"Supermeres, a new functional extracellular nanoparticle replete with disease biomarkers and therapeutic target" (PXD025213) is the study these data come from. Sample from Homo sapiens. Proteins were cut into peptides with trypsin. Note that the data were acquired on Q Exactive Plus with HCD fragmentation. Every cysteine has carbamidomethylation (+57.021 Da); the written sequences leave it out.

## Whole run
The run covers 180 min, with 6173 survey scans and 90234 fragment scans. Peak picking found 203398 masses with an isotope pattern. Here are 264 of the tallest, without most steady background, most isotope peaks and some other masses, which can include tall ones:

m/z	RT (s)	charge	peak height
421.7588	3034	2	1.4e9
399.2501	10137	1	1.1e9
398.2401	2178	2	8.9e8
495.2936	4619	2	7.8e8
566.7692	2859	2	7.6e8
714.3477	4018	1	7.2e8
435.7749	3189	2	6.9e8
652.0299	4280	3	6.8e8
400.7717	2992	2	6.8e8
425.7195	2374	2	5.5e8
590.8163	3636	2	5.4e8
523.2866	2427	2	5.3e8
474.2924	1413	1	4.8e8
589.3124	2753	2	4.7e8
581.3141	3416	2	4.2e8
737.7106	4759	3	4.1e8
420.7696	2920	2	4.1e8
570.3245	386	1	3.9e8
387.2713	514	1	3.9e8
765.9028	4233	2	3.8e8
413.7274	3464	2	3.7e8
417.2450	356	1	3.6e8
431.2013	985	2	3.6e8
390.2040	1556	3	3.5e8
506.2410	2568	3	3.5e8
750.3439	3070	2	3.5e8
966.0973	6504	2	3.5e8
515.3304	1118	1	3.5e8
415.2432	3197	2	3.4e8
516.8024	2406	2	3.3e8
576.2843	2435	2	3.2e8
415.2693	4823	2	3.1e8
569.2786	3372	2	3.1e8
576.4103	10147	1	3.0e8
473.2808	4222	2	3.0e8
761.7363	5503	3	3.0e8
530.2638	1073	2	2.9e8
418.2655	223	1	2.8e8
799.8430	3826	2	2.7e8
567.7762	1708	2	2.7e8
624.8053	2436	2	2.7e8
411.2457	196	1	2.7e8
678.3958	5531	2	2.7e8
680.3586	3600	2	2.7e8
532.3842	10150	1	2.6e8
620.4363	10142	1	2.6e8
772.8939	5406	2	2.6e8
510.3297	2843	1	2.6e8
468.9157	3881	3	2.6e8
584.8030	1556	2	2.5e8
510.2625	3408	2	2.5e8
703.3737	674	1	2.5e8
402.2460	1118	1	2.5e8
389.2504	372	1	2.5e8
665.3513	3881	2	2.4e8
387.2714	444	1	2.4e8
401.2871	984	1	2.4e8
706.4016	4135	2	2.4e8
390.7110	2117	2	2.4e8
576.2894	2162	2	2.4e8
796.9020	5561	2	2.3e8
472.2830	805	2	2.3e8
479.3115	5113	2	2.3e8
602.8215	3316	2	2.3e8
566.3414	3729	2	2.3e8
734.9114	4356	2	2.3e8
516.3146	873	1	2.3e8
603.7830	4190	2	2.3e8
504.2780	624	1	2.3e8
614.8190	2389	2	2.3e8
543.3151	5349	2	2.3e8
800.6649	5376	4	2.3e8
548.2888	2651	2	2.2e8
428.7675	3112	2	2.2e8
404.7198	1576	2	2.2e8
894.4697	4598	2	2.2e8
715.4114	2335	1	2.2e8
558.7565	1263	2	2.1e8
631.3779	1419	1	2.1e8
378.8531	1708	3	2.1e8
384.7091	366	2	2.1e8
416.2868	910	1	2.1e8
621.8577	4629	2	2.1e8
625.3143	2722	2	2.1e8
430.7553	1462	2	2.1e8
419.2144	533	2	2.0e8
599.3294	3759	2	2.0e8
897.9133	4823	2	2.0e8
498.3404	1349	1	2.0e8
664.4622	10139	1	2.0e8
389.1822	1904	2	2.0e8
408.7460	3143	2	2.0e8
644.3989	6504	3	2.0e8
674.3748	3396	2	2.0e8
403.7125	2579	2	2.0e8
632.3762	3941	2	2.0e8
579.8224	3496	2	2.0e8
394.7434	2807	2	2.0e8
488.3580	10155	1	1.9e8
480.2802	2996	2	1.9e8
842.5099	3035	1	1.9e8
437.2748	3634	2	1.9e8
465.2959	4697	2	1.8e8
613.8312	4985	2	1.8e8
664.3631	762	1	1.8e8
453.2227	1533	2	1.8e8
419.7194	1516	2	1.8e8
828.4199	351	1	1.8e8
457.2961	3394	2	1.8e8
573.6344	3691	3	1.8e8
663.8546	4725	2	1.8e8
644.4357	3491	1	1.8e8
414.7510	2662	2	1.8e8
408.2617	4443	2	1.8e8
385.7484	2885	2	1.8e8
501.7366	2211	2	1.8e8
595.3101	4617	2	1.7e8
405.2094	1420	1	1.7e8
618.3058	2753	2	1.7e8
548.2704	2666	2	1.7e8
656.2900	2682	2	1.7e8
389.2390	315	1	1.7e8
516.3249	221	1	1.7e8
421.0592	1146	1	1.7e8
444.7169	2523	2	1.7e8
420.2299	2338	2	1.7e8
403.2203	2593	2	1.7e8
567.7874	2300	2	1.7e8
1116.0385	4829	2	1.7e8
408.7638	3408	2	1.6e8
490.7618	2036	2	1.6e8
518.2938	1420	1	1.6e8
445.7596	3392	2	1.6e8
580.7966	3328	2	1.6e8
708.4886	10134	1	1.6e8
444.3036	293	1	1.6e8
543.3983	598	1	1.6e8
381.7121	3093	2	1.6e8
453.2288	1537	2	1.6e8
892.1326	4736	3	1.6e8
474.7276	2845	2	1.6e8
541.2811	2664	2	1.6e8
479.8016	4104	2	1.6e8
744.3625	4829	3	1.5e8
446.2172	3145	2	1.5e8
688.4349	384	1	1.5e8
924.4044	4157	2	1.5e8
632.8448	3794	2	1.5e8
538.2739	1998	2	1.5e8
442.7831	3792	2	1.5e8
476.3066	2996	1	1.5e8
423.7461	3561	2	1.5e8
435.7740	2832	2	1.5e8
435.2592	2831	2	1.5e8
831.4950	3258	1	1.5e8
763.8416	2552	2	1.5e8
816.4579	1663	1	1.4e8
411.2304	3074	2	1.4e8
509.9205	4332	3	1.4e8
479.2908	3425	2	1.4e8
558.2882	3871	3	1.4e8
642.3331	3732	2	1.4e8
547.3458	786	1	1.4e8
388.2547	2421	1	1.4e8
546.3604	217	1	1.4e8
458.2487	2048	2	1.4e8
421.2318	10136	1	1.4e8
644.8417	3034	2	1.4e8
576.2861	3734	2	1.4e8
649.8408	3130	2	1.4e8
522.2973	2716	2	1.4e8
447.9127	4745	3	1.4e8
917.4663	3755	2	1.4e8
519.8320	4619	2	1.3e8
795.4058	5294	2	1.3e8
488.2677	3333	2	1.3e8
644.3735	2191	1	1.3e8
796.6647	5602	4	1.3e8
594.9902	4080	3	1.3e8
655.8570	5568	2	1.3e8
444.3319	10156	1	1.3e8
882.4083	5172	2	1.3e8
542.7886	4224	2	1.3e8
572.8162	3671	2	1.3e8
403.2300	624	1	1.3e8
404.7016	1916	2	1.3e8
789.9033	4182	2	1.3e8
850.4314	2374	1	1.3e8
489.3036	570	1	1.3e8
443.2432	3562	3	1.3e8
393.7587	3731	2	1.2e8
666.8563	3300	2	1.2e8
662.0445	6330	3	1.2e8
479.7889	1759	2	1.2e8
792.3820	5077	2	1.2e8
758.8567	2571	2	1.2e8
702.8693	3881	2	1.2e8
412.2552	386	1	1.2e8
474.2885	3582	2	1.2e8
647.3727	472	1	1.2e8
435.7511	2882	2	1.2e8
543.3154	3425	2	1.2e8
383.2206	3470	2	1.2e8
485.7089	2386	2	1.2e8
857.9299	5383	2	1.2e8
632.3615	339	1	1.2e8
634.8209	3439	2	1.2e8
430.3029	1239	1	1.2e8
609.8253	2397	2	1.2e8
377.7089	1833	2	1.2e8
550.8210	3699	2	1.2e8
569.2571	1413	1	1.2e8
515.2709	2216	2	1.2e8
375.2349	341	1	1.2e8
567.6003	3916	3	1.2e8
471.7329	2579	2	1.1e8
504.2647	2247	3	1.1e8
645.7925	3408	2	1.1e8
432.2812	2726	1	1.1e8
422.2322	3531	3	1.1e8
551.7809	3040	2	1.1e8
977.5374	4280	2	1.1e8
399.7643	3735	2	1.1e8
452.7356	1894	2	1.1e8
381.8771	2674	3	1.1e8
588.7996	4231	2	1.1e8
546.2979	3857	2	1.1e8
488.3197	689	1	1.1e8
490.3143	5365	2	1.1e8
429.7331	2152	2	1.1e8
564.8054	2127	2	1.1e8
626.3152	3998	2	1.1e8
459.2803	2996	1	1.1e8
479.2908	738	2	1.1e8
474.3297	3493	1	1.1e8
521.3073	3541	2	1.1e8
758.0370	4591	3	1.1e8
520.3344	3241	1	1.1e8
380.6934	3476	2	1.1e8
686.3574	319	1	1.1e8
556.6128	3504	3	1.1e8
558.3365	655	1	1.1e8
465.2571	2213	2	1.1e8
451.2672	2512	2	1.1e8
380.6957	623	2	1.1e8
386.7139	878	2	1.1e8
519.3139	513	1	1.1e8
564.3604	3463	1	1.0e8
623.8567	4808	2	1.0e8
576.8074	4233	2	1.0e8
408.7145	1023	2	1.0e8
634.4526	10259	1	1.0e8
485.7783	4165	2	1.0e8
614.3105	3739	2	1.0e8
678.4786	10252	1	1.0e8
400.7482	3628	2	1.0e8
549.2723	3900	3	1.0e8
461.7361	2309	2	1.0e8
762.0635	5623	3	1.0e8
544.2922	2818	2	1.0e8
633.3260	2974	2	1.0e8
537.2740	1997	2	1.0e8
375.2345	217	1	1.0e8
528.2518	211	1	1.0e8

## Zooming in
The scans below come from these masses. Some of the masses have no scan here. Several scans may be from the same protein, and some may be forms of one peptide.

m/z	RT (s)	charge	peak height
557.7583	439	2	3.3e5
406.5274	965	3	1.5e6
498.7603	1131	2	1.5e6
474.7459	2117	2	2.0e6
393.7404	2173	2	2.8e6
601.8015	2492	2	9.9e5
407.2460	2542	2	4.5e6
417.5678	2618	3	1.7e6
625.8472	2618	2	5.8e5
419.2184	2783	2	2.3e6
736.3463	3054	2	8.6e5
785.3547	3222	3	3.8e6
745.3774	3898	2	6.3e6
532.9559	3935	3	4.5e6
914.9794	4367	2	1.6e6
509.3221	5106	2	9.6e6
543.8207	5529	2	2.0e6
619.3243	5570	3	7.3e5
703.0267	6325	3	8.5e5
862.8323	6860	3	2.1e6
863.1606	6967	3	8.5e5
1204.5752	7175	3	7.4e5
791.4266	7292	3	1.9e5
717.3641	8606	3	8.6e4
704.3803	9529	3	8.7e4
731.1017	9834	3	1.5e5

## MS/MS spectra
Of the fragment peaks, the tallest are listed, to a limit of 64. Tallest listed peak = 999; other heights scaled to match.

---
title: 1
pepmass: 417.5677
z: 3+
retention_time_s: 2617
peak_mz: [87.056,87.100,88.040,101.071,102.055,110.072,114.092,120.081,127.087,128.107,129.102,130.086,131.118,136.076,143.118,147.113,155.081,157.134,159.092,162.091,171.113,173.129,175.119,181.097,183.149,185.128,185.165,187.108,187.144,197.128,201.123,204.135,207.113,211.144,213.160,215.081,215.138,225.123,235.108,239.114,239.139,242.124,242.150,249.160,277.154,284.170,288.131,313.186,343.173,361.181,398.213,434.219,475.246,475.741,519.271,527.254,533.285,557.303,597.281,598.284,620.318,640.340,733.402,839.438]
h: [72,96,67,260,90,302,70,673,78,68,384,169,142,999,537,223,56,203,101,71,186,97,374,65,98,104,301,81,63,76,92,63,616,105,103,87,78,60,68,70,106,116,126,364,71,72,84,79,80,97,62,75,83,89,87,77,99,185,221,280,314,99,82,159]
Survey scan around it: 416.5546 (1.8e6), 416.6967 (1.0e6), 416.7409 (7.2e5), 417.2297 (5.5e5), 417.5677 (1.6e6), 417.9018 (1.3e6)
Annotated peaks: a2 at 143.118 | y1-18 at 129.102 | immonium H at 110.072 | immonium Q at 101.071 | y1 at 147.113 | b2 at 171.113 | y1-17 at 130.086 | y7 at 839.438 | y5 at 640.340 | immonium E at 102.055 | y8-17^2 at 475.741 | y8-18^2 at 475.246 | y4 at 527.254 | immonium N at 87.056 | y2 at 284.170 | y3 at 398.213
Proposed peptide: VALQAQIENHK
Confidence in the match: 99%

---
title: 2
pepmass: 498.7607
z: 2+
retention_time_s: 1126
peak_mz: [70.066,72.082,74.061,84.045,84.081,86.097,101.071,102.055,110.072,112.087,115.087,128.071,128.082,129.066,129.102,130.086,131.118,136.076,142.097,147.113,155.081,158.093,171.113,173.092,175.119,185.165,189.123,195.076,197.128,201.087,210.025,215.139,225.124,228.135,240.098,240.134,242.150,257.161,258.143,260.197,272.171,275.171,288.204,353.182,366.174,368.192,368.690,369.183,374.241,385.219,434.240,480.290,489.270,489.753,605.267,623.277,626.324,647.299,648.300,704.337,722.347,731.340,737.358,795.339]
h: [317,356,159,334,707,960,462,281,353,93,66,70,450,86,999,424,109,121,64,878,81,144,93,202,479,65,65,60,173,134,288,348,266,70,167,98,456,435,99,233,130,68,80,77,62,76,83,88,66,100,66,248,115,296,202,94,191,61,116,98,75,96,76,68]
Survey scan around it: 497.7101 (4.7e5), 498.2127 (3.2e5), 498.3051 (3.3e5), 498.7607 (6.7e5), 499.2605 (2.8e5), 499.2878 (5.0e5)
Annotated peaks: y1-18 at 129.102 | immonium L/I at 86.097 | y1 at 147.113 | immonium K-17 at 84.081 | immonium Q at 101.071 | int(LQ) at 242.150 | y2-18 at 257.161 | y1-17 at 130.086 | immonium V at 72.082 | immonium H at 110.072 | a2 at 215.139 | immonium E-18 at 84.045 | precursor-18^2 at 489.753 | a1 at 102.055 | b2-18 at 225.124 | b5-18 at 605.267 | y5 at 626.324 | y4 at 489.270 | y2-17 at 258.143 | b6-18 at 704.337 | b5 at 623.277 | y6-17^2 at 369.183 | y6-18^2 at 368.690 | b3-18 at 353.182 | y6-17 at 737.358 | b6 at 722.347 | int(VQ) at 228.135 | y2 at 275.171 | y3 at 374.241 | y7^2 at 434.240
Proposed peptide: ELQHDVQK
Confidence in the match: 99%

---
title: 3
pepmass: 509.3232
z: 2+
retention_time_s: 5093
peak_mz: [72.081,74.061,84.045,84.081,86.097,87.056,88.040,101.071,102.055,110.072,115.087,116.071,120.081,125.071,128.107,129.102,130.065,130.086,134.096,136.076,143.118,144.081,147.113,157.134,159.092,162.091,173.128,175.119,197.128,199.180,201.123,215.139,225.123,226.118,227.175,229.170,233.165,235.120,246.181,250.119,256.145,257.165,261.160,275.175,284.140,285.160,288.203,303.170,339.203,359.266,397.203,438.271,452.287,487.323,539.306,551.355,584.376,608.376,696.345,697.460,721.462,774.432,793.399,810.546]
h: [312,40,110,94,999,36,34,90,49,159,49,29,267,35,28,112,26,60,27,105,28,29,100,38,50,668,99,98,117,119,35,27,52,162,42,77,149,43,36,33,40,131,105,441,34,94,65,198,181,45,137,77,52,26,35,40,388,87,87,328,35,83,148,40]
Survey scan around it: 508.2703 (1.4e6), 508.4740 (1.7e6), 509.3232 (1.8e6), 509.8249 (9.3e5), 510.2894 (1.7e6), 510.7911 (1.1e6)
Annotated peaks: immonium L/I at 86.097 | b3 at 339.203 | b2 at 226.118 | y1-18 at 129.102 | immonium Q-17 at 84.045 | immonium Y at 136.076 | y1 at 147.113 | immonium K-17 at 84.081 | immonium Q at 101.071 | y3 at 438.271 | y1-17 at 130.086 | y7-17^2 at 452.287 | y4 at 551.355
Proposed peptide: (+26)-AQLKIYKK
Confidence in the match: 50%

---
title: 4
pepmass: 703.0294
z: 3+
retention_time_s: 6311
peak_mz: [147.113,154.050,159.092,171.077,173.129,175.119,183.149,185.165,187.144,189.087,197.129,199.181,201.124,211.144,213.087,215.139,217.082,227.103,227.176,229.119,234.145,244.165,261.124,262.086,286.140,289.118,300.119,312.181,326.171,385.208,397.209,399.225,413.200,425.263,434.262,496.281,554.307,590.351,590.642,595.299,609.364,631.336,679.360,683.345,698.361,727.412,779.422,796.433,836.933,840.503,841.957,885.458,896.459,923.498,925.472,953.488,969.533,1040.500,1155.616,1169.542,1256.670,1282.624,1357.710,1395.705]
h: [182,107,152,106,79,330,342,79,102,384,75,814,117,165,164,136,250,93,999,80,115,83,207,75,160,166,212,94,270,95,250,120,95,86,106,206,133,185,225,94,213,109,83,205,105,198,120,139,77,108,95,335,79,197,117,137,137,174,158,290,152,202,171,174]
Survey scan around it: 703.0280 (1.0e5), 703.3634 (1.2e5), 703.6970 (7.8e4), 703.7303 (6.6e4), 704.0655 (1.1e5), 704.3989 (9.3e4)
Annotated peaks: a2 at 189.087 | y1 at 175.119 | y9 at 1169.542 | int(PLD) at 326.171 | int(PLDA) at 397.209 | b2 at 217.082 | int(PLDAVL) at 609.364 | y5 at 683.345 | y10 at 1282.624 | y8 at 1040.500 | y11 at 1395.705 | a3 at 286.140 | y6 at 796.433 | y4 at 554.307 | int(LDAV) at 399.225 | y7 at 925.472 | y11^2 at 698.361 | y2 at 312.181 | y3 at 425.263
Proposed peptide: SEPLDAVLIEDELEELHR
Confidence in the match: 99%

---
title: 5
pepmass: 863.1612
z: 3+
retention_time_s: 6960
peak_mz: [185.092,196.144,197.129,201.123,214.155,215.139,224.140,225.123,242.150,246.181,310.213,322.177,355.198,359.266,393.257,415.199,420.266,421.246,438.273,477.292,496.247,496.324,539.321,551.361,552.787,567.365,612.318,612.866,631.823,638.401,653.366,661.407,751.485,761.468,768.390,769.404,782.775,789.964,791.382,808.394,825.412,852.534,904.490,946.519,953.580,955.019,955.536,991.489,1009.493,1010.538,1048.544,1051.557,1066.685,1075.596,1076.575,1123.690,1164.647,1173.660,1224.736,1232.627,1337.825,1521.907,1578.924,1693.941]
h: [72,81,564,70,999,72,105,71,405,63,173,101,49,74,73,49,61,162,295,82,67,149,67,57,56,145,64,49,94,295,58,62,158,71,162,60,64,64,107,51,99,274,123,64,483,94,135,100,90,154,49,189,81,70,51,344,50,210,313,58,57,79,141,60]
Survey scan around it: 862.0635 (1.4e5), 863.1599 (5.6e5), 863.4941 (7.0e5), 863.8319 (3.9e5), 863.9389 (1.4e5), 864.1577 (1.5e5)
Annotated peaks: a2 at 214.155 | int(PV) at 197.129 | y9 at 953.580 | b2 at 242.150 | y11 at 1123.690 | y12 at 1224.736 | b4 at 438.273 | y6 at 638.401 | y8 at 852.534 | y23^2 at 1173.660 | int(IPV) at 310.213 | b4-17 at 421.246 | y7 at 751.485 | y20-17^2 at 1010.538 | y4 at 496.324 | y5 at 567.365 | y16 at 1578.924 | y18^2 at 904.490 | b2-18 at 224.140 | b3-17 at 322.177 | y19^2 at 955.019 | y9^2 at 477.292 | y15 at 1521.907 | y3 at 359.266 | int(PS) at 185.092 | int(LT) at 215.139 | b2-17 at 225.123 | y15^2 at 761.468 | int(SL) at 201.123 | y21^2 at 1075.596 | int(PVLQT) at 539.321 | y19-17^2 at 946.519 | y16^2 at 789.964 | y23^3 at 782.775 | y2 at 246.181 | b6-18 at 661.407 | b4-18 at 420.266 | y17 at 1693.941 | int(PVLQTN) at 653.366 | b12-18 at 1232.627 | b5 at 551.361 | y13 at 1337.825 | y23-18^2 at 1164.647 | y12^2 at 612.866 | b10-18 at 1048.544 | int(GPSL) at 355.198
Proposed peptide: QIPVLQTNN(deam)GPSLTGLTTIAAHLVK
Confidence in the match: 90%
Close rivals: QIPVLQTN(deam)NGPSLTGLTTIAAHLVK (prob. 10%)
Same sequence; the site is what is uncertain.

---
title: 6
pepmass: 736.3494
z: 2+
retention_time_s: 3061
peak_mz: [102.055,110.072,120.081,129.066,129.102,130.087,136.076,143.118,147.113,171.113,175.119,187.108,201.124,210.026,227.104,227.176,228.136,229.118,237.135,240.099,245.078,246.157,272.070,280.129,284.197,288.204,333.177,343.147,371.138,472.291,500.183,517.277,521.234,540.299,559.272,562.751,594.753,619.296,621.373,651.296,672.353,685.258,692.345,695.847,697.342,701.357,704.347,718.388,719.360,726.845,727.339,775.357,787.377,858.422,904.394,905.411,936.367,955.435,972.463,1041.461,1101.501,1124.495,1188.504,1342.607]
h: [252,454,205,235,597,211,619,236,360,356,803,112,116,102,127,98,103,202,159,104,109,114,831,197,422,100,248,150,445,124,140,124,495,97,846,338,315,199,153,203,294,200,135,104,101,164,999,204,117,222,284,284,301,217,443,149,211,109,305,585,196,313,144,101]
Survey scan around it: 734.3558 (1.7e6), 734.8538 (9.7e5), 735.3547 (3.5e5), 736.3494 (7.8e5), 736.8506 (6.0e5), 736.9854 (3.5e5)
Annotated peaks: precursor-64^2 at 704.347 | y1 at 175.119 | y8 at 1041.461 | y8^2 at 521.234 | immonium H at 110.072 | y7 at 904.394 | b3 at 284.197 | b2 at 171.113 | y9-64^2 at 562.751 | y9^2 at 594.753 | y9-64 at 1124.495 | y6 at 775.357 | precursor-18^2 at 727.339 | immonium E at 102.055 | a2 at 143.118 | y10^2 at 651.296 | y10-64^2 at 619.296 | y9 at 1188.504 | y4 at 517.277 | b8 at 955.435 | b6 at 697.342
Proposed peptide: GLIM(ox)HEEENLDR
Confidence in the match: 99%

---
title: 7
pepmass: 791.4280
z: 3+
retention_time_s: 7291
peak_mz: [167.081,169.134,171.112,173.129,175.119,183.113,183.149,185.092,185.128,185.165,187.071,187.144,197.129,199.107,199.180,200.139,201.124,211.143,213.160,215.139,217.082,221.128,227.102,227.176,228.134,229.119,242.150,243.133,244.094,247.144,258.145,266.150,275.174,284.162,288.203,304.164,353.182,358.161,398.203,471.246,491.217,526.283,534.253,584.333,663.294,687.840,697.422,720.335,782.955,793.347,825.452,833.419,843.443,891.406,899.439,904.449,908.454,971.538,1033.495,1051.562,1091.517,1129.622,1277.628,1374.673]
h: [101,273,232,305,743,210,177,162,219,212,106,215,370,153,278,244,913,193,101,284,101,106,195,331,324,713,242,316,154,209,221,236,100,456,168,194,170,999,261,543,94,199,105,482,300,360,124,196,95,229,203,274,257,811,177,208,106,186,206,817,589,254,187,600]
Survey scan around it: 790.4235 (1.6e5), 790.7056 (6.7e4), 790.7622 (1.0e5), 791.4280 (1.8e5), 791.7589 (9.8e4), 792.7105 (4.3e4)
Annotated peaks: b3 at 358.161 | a2 at 201.124 | y7 at 891.406 | y1 at 175.119 | b2 at 229.119 | y12 at 1374.673 | y9 at 1091.517 | b4 at 471.246 | b5 at 584.333 | int(PSV) at 284.162 | int(TL-18) at 197.129 | y12^2 at 687.840 | int(IL) at 227.176 | int(LE) at 243.133 | y5 at 663.294 | int(TL) at 215.139 | int(IL-28) at 199.180 | int(PSV-18) at 266.150 | int(TL-28) at 187.144 | int(LV-28) at 185.165 | y2 at 304.164 | int(LP) at 211.143 | y11 at 1277.628 | int(LP-28) at 183.149 | int(PS) at 185.092 | b6 at 697.422 | y4 at 534.253 | int(LV) at 213.160 | int(PS-18) at 167.081
Proposed peptide: DLEILISTLPSVSLVEETEER
Confidence in the match: 99%

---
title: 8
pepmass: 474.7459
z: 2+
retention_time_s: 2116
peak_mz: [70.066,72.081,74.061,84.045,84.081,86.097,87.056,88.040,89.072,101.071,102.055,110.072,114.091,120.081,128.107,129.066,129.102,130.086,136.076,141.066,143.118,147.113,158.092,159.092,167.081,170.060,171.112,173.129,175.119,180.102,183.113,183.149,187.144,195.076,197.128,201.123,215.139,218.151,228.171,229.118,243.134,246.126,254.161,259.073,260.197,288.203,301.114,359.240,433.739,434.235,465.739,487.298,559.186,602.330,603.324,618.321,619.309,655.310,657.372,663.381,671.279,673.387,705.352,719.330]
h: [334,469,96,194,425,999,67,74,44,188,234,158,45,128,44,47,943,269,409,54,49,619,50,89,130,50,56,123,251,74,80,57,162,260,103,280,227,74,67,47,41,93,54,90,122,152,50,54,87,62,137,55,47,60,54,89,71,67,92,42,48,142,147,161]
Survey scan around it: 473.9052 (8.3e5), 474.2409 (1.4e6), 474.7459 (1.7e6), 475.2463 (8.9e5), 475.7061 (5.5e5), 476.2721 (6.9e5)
Annotated peaks: immonium L/I at 86.097 | y1-18 at 129.102 | y1 at 147.113 | immonium K-17 at 84.081 | y1-17 at 130.086 | immonium Q-17 at 84.045 | a1 at 101.071 | y6 at 673.387 | precursor-18^2 at 465.739 | y2 at 260.197 | b2-17 at 259.073 | immonium D at 88.040 | int(GDQ) at 301.114 | b6-18 at 671.279 | b5-17 at 559.186
Proposed peptide: QM(ox)GDQLIK
Confidence in the match: 90%

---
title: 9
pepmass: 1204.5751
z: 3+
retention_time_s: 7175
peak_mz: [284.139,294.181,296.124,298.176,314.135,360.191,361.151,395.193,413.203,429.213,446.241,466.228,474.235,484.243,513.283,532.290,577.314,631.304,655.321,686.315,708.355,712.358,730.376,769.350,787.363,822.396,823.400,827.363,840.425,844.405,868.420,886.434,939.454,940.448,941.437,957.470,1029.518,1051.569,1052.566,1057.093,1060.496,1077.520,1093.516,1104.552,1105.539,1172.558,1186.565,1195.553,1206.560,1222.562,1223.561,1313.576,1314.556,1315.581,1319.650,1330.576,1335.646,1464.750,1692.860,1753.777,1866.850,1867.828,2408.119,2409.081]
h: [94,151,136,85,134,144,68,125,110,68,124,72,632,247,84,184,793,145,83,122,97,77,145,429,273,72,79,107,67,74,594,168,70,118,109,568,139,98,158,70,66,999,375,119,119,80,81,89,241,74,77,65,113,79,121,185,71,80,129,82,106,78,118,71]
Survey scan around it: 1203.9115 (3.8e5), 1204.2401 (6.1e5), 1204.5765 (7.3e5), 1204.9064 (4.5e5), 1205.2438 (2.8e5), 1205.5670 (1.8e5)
Annotated peaks: b10 at 1206.560 | y6^2 at 360.191 | b11 at 1319.650 | b12-18^2 at 708.355 | y15^2 at 823.400
Proposed peptide: VFAAECVCRIINQCENANSAHFDIALAQEMK via the M+2 peak
Confidence in the match: 35%
Close rivals: VFAAECVCRIINQCEN(deam)ANSAHFDIALAQEMK via the M+1 peak (prob. 5%)
Deamidation and a 13C precursor both add about 1 Da.

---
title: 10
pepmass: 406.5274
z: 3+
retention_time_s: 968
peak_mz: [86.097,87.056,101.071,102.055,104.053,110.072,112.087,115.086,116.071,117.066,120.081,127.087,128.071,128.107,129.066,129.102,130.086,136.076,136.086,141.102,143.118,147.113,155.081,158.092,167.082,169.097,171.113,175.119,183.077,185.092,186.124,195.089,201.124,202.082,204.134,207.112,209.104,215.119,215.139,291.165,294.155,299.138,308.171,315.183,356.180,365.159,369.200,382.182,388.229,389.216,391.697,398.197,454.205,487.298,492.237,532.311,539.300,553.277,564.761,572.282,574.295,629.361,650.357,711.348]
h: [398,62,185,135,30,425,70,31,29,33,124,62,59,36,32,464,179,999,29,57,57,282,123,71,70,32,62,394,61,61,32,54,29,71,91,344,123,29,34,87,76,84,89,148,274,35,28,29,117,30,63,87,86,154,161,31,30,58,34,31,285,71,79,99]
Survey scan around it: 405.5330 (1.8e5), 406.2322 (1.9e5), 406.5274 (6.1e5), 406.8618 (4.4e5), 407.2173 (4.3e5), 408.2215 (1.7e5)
Annotated peaks: immonium Y at 136.076 | immonium H at 110.072 | y1 at 175.119 | a2 at 207.112 | y6 at 574.295 | y7^2 at 356.180 | y10^2 at 492.237 | immonium E at 102.055 | int(AH) at 209.104 | y4 at 388.229 | y7 at 711.348 | int(SN) at 202.082 | y1-17 at 158.092 | immonium R-17 at 112.087 | y8^2 at 391.697 | immonium N at 87.056 | int(HG) at 195.089 | y11-18^2 at 564.761
Proposed peptide: AYSNAHGEAAAR
Confidence in the match: 99%

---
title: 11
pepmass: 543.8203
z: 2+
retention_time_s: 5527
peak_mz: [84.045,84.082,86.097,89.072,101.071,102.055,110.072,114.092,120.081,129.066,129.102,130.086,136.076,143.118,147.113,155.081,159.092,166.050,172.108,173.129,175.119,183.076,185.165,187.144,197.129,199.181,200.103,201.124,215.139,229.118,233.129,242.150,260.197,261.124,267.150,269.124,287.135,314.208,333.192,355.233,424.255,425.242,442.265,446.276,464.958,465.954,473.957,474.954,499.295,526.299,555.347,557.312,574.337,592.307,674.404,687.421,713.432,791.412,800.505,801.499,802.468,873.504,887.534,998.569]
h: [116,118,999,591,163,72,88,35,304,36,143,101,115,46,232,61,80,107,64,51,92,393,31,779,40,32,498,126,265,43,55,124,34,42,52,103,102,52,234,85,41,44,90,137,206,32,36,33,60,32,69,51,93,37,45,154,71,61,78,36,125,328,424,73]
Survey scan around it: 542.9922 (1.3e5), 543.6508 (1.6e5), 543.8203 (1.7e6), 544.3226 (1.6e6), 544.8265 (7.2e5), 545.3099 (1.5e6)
Annotated peaks: immonium L/I at 86.097 | b2 at 200.103 | y7 at 887.534 | b2-17 at 183.076 | y2 at 333.192 | y1 at 147.113 | immonium Q at 101.071 | y5 at 687.421 | y1-18 at 129.102 | y3 at 446.276 | int(SL) at 201.124 | int(LQ) at 242.150 | immonium K-17 at 84.082 | immonium Q-17 at 84.045 | b3-18 at 269.124 | b3 at 287.135 | y1-17 at 130.086 | y4 at 574.337 | int(QSLL) at 442.265 | int(LLQ) at 355.233 | immonium W at 159.092 | y6 at 800.505 | y8-17 at 998.569 | a2 at 172.108 | y8-18^2 at 499.295 | int(SLL) at 314.208 | int(SL-28) at 173.129 | y4-17 at 557.312
Proposed peptide: AQSLLQLWK
Confidence in the match: 99%

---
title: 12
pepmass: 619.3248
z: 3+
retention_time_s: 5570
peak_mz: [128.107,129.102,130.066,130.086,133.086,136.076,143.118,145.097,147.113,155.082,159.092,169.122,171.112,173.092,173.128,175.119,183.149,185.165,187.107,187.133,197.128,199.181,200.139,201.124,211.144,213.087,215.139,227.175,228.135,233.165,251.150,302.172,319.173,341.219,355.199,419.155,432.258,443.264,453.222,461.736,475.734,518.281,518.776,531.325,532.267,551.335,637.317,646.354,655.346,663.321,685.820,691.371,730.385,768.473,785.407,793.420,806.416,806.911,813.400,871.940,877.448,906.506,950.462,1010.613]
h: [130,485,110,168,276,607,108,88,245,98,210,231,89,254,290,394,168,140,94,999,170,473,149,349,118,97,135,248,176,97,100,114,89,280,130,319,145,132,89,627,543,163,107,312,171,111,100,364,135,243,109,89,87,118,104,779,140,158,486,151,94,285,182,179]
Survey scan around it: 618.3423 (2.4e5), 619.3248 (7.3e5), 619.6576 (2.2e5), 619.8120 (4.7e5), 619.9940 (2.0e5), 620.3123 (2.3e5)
Annotated peaks: y7 at 793.420 | b7^2 at 475.734 | b6 at 813.400 | y1 at 175.119 | y6 at 646.354 | y5 at 531.325 | y8 at 906.506 | b10^2 at 663.321 | immonium W at 159.092 | b7 at 950.462 | b2 at 228.135 | y14^2 at 871.940 | a2 at 200.139 | y4 at 432.258 | a6 at 785.407 | y3 at 319.173
Proposed peptide: INDRWQHLFDVIGSR
Confidence in the match: 99%

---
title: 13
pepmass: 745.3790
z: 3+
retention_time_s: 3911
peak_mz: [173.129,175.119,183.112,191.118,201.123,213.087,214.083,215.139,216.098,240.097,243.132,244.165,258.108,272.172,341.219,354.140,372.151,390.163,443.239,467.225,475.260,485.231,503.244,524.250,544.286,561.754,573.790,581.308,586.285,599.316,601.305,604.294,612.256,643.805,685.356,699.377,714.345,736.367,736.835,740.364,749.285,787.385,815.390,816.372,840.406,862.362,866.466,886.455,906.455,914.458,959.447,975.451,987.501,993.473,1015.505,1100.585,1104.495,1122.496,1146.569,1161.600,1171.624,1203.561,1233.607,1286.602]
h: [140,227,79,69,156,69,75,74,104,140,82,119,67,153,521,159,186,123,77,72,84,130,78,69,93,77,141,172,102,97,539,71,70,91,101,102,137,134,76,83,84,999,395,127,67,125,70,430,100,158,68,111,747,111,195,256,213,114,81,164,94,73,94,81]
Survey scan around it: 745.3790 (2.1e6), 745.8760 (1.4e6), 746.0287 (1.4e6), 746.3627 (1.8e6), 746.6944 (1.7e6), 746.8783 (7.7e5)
Annotated peaks: y1 at 175.119 | y11^2 at 581.308 | y11 at 1161.600 | y7 at 699.377 | y9^2 at 475.260
Proposed peptide: LGCSLNQNSVPDIHGVEAPAR
Confidence in the match: 35%

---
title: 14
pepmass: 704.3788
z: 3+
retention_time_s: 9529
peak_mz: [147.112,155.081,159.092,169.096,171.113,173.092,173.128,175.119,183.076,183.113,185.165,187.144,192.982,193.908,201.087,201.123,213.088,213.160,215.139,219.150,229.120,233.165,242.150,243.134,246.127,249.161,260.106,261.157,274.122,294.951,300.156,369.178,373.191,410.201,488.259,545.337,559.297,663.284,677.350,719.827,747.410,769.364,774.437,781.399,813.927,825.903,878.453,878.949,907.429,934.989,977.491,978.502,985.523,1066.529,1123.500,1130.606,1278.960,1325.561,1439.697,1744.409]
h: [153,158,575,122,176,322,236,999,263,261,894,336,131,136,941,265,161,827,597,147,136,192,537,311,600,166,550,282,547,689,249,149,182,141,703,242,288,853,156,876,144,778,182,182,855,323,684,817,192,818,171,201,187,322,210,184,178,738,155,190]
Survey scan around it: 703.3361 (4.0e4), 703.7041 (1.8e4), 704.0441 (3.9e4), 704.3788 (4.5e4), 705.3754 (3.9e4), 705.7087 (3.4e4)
Annotated peaks: y16^2 at 934.989 | y15^2 iso1 at 878.949 | y9-18^2 at 488.259 | y15^2 at 878.453 | b2 at 242.150 | y7 at 781.399 | y1 at 147.112 | b6 at 747.410
Proposed peptide: LQLQYTLQELVSKNSAM(ox)K via the M+1 peak
Confidence in the match: 65%

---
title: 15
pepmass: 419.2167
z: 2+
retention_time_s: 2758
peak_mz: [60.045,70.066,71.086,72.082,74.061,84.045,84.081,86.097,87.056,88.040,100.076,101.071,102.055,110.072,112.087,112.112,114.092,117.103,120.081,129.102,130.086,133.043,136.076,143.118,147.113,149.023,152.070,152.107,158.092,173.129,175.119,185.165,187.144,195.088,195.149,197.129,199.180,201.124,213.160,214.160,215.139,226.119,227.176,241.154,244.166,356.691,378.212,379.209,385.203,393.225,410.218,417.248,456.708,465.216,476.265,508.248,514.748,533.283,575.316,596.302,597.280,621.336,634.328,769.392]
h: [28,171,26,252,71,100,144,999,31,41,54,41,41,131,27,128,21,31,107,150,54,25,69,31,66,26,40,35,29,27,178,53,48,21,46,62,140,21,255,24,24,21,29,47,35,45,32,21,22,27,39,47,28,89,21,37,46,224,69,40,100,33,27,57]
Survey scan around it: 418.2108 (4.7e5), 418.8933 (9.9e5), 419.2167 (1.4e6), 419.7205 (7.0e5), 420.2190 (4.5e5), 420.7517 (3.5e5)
Annotated peaks: immonium L/I at 86.097 | y1 at 175.119 | immonium P at 70.066 | immonium F at 120.081 | precursor-18^2 at 410.218 | y1-17 at 158.092 | immonium S at 60.045 | immonium R-17 at 112.087 | y3 at 393.225 | a2 at 173.129 | b2 at 201.124 | y4-64 at 476.265
Proposed peptide: LSPM(ox)AFR
Confidence in the match: 85%

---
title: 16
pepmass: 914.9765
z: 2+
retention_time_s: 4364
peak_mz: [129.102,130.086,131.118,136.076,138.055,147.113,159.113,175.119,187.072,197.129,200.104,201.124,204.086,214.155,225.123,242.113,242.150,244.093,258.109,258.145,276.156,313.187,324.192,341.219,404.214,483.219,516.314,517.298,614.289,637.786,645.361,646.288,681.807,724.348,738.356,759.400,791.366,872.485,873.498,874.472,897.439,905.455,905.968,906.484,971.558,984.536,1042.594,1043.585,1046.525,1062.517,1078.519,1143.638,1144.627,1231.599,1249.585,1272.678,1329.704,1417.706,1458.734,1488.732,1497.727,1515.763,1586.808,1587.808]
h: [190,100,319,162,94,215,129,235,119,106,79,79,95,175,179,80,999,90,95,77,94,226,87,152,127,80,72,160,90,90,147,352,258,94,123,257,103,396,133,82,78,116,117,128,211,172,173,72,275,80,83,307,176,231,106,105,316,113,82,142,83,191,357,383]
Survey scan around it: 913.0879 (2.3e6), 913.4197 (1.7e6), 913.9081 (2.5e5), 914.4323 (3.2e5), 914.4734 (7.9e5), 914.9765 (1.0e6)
Annotated peaks: b2 at 242.150 | y15 at 1587.808 | y11 at 1231.599 | y1 at 147.113 | y1-18 at 129.102 | b2-17 at 225.123 | a2 at 214.155 | y9 at 984.536 | b3 at 341.219 | y6 at 645.361 | y14 at 1488.732 | precursor-18^2 at 905.968 | y13 at 1417.706 | y1-17 at 130.086 | b3-17 at 324.192 | y2-17 at 201.124 | int(VAS) at 258.145 | y5 at 516.314
Proposed peptide: QLVASVSCPELEGQIAK
Confidence in the match: 90%
Close rivals: LQVASVSCPELEGQIAK (prob. 5%)
The peaks leave doubt about the order of one residue pair.
Likely co-fragmented peptide: IQAGEGETAVLNQLQEK (2+), giving y2 at 276.156 | b3 at 313.187 | y3 at 404.214 | y4 at 517.298 | y6 at 759.400 | y7 at 872.485 | y8 at 971.558 | y9 at 1042.594 | y10 at 1143.638 | y11 at 1272.678 | y12 at 1329.704 | y14 at 1515.763 | y15 at 1586.808

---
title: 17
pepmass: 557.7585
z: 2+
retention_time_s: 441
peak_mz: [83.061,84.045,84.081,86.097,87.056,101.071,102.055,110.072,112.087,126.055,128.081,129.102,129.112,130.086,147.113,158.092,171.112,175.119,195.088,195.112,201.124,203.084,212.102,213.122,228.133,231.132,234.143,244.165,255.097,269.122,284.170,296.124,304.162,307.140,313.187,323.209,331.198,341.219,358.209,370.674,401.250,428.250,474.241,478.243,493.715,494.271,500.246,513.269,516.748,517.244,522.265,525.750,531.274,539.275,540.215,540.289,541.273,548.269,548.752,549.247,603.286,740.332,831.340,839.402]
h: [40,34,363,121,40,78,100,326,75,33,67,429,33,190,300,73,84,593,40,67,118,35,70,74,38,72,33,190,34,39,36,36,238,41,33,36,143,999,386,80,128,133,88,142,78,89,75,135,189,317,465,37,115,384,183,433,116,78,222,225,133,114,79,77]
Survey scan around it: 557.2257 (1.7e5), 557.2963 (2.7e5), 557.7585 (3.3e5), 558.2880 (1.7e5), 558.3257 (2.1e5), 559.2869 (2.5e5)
Annotated peaks: y1 at 175.119 | immonium H at 110.072 | precursor-17^2 at 549.247 | precursor-18^2 at 548.752 | y5 at 603.286 | y6 at 740.332 | immonium E at 102.055 | y4 at 474.241 | y6^2 at 370.674 | a1 at 101.071 | y7 at 839.402 | immonium R-17 at 112.087 | y1-17 at 158.092 | b2-64 at 212.102 | immonium N at 87.056 | immonium E-18 at 84.045 | immonium R at 129.112
Proposed peptide: QM(ox)VHEGNQR
Confidence in the match: 98%

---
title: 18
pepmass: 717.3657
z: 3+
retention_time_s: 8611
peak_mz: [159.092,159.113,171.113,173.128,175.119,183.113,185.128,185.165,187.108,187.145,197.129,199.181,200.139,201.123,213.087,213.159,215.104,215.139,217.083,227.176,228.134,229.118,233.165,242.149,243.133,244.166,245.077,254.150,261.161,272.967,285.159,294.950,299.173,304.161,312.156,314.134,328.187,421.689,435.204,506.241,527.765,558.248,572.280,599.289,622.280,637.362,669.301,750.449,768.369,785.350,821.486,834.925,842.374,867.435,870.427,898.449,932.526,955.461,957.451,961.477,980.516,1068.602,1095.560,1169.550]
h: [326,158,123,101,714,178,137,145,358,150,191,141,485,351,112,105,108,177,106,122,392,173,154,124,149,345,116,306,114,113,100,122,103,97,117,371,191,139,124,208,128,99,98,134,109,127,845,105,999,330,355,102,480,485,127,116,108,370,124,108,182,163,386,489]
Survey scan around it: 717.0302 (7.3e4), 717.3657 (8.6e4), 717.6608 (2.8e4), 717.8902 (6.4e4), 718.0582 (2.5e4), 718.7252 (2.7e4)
Annotated peaks: y6 at 768.369 | y5 at 669.301 | y1 at 175.119 | b10 at 1169.550 | y7 at 867.435 | b7 at 842.374 | y9 at 1095.560 | b8 at 955.461 | y4 at 506.241 | int(LVD) at 328.187 | y8 at 980.516 | b5 at 599.289 | y3 at 435.204 | y2 at 304.161
Proposed peptide: CPVLEDQLVDLVVYAMER via the M+1 peak
Confidence in the match: 99%

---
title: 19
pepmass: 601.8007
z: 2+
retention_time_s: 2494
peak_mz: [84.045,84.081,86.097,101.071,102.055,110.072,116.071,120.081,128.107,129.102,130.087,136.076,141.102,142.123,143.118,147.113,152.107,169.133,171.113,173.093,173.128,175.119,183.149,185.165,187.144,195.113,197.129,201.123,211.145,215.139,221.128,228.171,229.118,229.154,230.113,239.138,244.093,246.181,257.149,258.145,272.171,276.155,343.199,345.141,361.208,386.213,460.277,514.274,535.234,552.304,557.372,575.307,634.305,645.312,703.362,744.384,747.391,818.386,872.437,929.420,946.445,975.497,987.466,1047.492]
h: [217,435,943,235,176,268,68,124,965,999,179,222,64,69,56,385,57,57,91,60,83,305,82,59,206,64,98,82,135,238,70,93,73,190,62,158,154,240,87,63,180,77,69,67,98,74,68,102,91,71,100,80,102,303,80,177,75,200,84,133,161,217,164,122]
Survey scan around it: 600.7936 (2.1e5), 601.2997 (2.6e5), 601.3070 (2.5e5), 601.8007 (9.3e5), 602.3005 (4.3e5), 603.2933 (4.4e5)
Annotated peaks: y1-18 at 129.102 | immonium L/I at 86.097 | immonium K-17 at 84.081 | y1 at 147.113 | immonium H at 110.072 | y2 at 246.181 | a2 at 215.139 | immonium E-18 at 84.045 | y2-17 at 229.154 | y1-17 at 130.087 | a1 at 102.055 | y2-18 at 228.171 | y7 at 872.437
Proposed peptide: ELSIHSCEVK via the M+1 peak
Confidence in the match: 25%
Close rivals: QDTVELQNQK (prob. 10%)
More than one peptide fits the precursor and some of the fragments.

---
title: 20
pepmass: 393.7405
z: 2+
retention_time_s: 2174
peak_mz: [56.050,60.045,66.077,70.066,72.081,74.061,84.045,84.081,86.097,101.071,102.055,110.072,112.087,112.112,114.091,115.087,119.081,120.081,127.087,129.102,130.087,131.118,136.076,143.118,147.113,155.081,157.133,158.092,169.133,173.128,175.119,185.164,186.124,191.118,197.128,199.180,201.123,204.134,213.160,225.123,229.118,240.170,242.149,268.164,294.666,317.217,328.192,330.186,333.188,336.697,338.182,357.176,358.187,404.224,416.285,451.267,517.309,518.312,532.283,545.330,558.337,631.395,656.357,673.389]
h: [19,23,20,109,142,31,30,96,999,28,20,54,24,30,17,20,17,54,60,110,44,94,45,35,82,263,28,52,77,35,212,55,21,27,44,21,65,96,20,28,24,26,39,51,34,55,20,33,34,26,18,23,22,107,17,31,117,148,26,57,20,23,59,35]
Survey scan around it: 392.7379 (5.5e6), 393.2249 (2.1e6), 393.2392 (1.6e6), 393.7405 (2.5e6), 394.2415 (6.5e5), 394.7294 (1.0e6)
Annotated peaks: immonium L/I at 86.097 | immonium V at 72.081 | y1-18 at 129.102 | immonium K-17 at 84.081 | y2 at 204.134 | y1 at 147.113 | y6-17 at 656.357 | y5 at 545.330 | y3 at 317.217 | y1-17 at 130.087 | b2 at 242.149 | y6 at 673.389 | immonium E-18 at 84.045 | b2-17 at 225.123 | immonium Q at 101.071 | int(QEV) at 357.176 | y2-18 at 186.124 | y6-18^2 at 328.192 | immonium E at 102.055 | y4 at 416.285
Proposed peptide: LQEVIGK
Confidence in the match: 99%

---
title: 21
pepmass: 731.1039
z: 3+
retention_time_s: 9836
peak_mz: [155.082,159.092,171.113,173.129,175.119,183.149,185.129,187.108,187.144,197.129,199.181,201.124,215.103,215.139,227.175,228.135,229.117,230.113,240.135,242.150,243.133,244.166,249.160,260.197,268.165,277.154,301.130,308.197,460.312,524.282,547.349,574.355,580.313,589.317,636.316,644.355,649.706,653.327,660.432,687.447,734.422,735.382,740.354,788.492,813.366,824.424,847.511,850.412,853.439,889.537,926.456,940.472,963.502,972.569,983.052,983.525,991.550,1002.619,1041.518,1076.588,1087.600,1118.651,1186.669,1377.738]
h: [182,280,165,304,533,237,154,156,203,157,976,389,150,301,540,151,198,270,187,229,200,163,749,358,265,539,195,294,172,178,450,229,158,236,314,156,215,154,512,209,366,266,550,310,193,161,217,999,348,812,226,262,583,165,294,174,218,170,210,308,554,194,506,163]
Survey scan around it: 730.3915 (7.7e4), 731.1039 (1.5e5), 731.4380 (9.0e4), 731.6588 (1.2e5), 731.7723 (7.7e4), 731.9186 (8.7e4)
Annotated peaks: a2 at 199.181 | y8 at 889.537 | b2 at 227.175 | y6 at 660.432 | y5 at 547.349 | y2 at 260.197 | int(PPLPCA) at 636.316 | y7 at 788.492 | b10 at 1076.588 | y18^2 at 983.052 | int(LPP) at 308.197 | y3^2 at 187.144 | y4 at 460.312 | y9 at 1002.619
Proposed peptide: LLPPLPCAVDLLTQLSSILK
Confidence in the match: 99%

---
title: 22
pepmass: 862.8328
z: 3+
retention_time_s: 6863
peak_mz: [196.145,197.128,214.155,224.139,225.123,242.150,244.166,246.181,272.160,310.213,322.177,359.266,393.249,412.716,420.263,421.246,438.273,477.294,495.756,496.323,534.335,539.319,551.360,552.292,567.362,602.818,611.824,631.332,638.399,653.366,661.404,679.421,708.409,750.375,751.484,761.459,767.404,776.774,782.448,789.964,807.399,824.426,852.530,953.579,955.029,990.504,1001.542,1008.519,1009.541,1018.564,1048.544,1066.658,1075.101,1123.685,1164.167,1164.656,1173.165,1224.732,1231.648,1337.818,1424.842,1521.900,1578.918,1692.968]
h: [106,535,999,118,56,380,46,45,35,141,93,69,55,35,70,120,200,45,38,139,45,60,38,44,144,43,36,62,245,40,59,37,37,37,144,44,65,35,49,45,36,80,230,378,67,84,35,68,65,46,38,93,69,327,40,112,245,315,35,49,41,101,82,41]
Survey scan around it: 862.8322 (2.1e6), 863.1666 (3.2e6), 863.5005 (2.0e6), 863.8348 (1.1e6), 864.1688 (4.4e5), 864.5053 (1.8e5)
Against scan 5, this peptide measures about 0.99 Da lighter. The peaks in common include that scan's y9^2, y11, y12, y13, y15, y15^2, y16 and y16^2. Shifted by that mass, divided by the ion's charge: scan 5's y17 to 1692.968, y21^2 to 1075.101, y23^2 to 1173.165, y23^3 to 782.448.
Annotated peaks: a2 at 214.155 | int(PV) at 197.128 | b2 at 242.150 | y9 at 953.579 | y11 at 1123.685 | y12 at 1224.732 | y23^2 at 1173.165 | y6 at 638.399 | y8 at 852.530 | b4 at 438.273 | y5 at 567.362 | y7 at 751.484 | int(IPV) at 310.213 | y4 at 496.323 | b4-17 at 421.246 | b2-18 at 224.139 | y23-17^2 at 1164.656 | y15 at 1521.900 | y10 at 1066.658 | b3-17 at 322.177 | y16 at 1578.918 | b4-18 at 420.263 | y3 at 359.266 | y21^2 at 1075.101 | int(PVLQT) at 539.319 | b6-18 at 661.404 | b2-17 at 225.123 | y23^3 at 782.448 | y13 at 1337.818 | y20^2 at 1018.564 | y16^2 at 789.964 | y2 at 246.181 | y9^2 at 477.294 | b5-17 at 534.335 | y15^2 at 761.459 | y17 at 1692.968 | y14 at 1424.842 | y23-18^2 at 1164.167 | int(PVLQTN) at 653.366 | b5 at 551.360 | b10-17 at 1048.544 | b6 at 679.421 | int(LTG) at 272.160 | b12-18 at 1231.648
Proposed peptide: QIPVLQTNNGPSLTGLTTIAAHLVK
Confidence in the match: 99%

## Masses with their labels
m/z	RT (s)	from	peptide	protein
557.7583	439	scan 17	QM(ox)VHEGNQR	SYNE2 (or a close relative)
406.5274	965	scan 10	AYSNAHGEAAAR	SYNE2
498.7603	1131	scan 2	ELQHDVQK	SYNE2
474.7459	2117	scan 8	QM(ox)GDQLIK	SYNE2
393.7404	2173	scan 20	LQEVIGK	SYNE2
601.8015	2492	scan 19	ELSIHSCEVK via the M+1 peak (only a guess)	-
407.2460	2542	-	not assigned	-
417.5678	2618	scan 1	VALQAQIENHK	SYNE2
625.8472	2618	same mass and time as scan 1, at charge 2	VALQAQIENHK	SYNE2
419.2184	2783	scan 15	LSPM(ox)AFR	TAOK2
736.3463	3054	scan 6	GLIM(ox)HEEENLDR	SYNE2
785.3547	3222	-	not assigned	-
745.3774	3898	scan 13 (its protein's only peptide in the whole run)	LGCSLNQNSVPDIHGVEAPAR (only a guess)	DAG1, if the peptide is right (rests on one peptide)
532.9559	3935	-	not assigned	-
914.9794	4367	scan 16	QLVASVSCPELEGQIAK	SYNE2
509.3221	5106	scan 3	(+26)-AQLKIYKK (uncertain)	SYNE2, if the peptide is right
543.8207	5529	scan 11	AQSLLQLWK	SYNE2
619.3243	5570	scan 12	INDRWQHLFDVIGSR	SYNE2
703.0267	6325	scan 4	SEPLDAVLIEDELEELHR	SYNE2
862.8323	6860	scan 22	QIPVLQTNNGPSLTGLTTIAAHLVK	EEF1E1
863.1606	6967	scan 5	QIPVLQTNN(deam)GPSLTGLTTIAAHLVK (site uncertain)	EEF1E1
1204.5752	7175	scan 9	VFAAECVCRIINQCENANSAHFDIALAQEMK via the M+2 peak (only a guess)	HEATR5A, if the peptide is right
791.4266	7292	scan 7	DLEILISTLPSVSLVEETEER	SYNE2
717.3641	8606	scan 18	CPVLEDQLVDLVVYAMER via the M+1 peak	MED23
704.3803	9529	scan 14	LQLQYTLQELVSKNSAM(ox)K via the M+1 peak (uncertain)	SYNE2, if the peptide is right
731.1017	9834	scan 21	LLPPLPCAVDLLTQLSSILK	HEATR5A

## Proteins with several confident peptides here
- Scans 1, 2, 4, 6, 7, 8, 10, 11, 12, 16, 17 and 20: 12 peptides of Nesprin-2 (SYNE2, Q8WXH0). These scans cover residues 4770-4780, 4853-4873, 4904-4920, 5337-5343, 5380-5400, 5434-5441, 5511-5522, 5975-5982, 5999-6013, 6217-6225 and 6314-6331 of its 6885 residues. 1 of the peptides could also come from a close relative. Scans 3 and 14 may belong here too.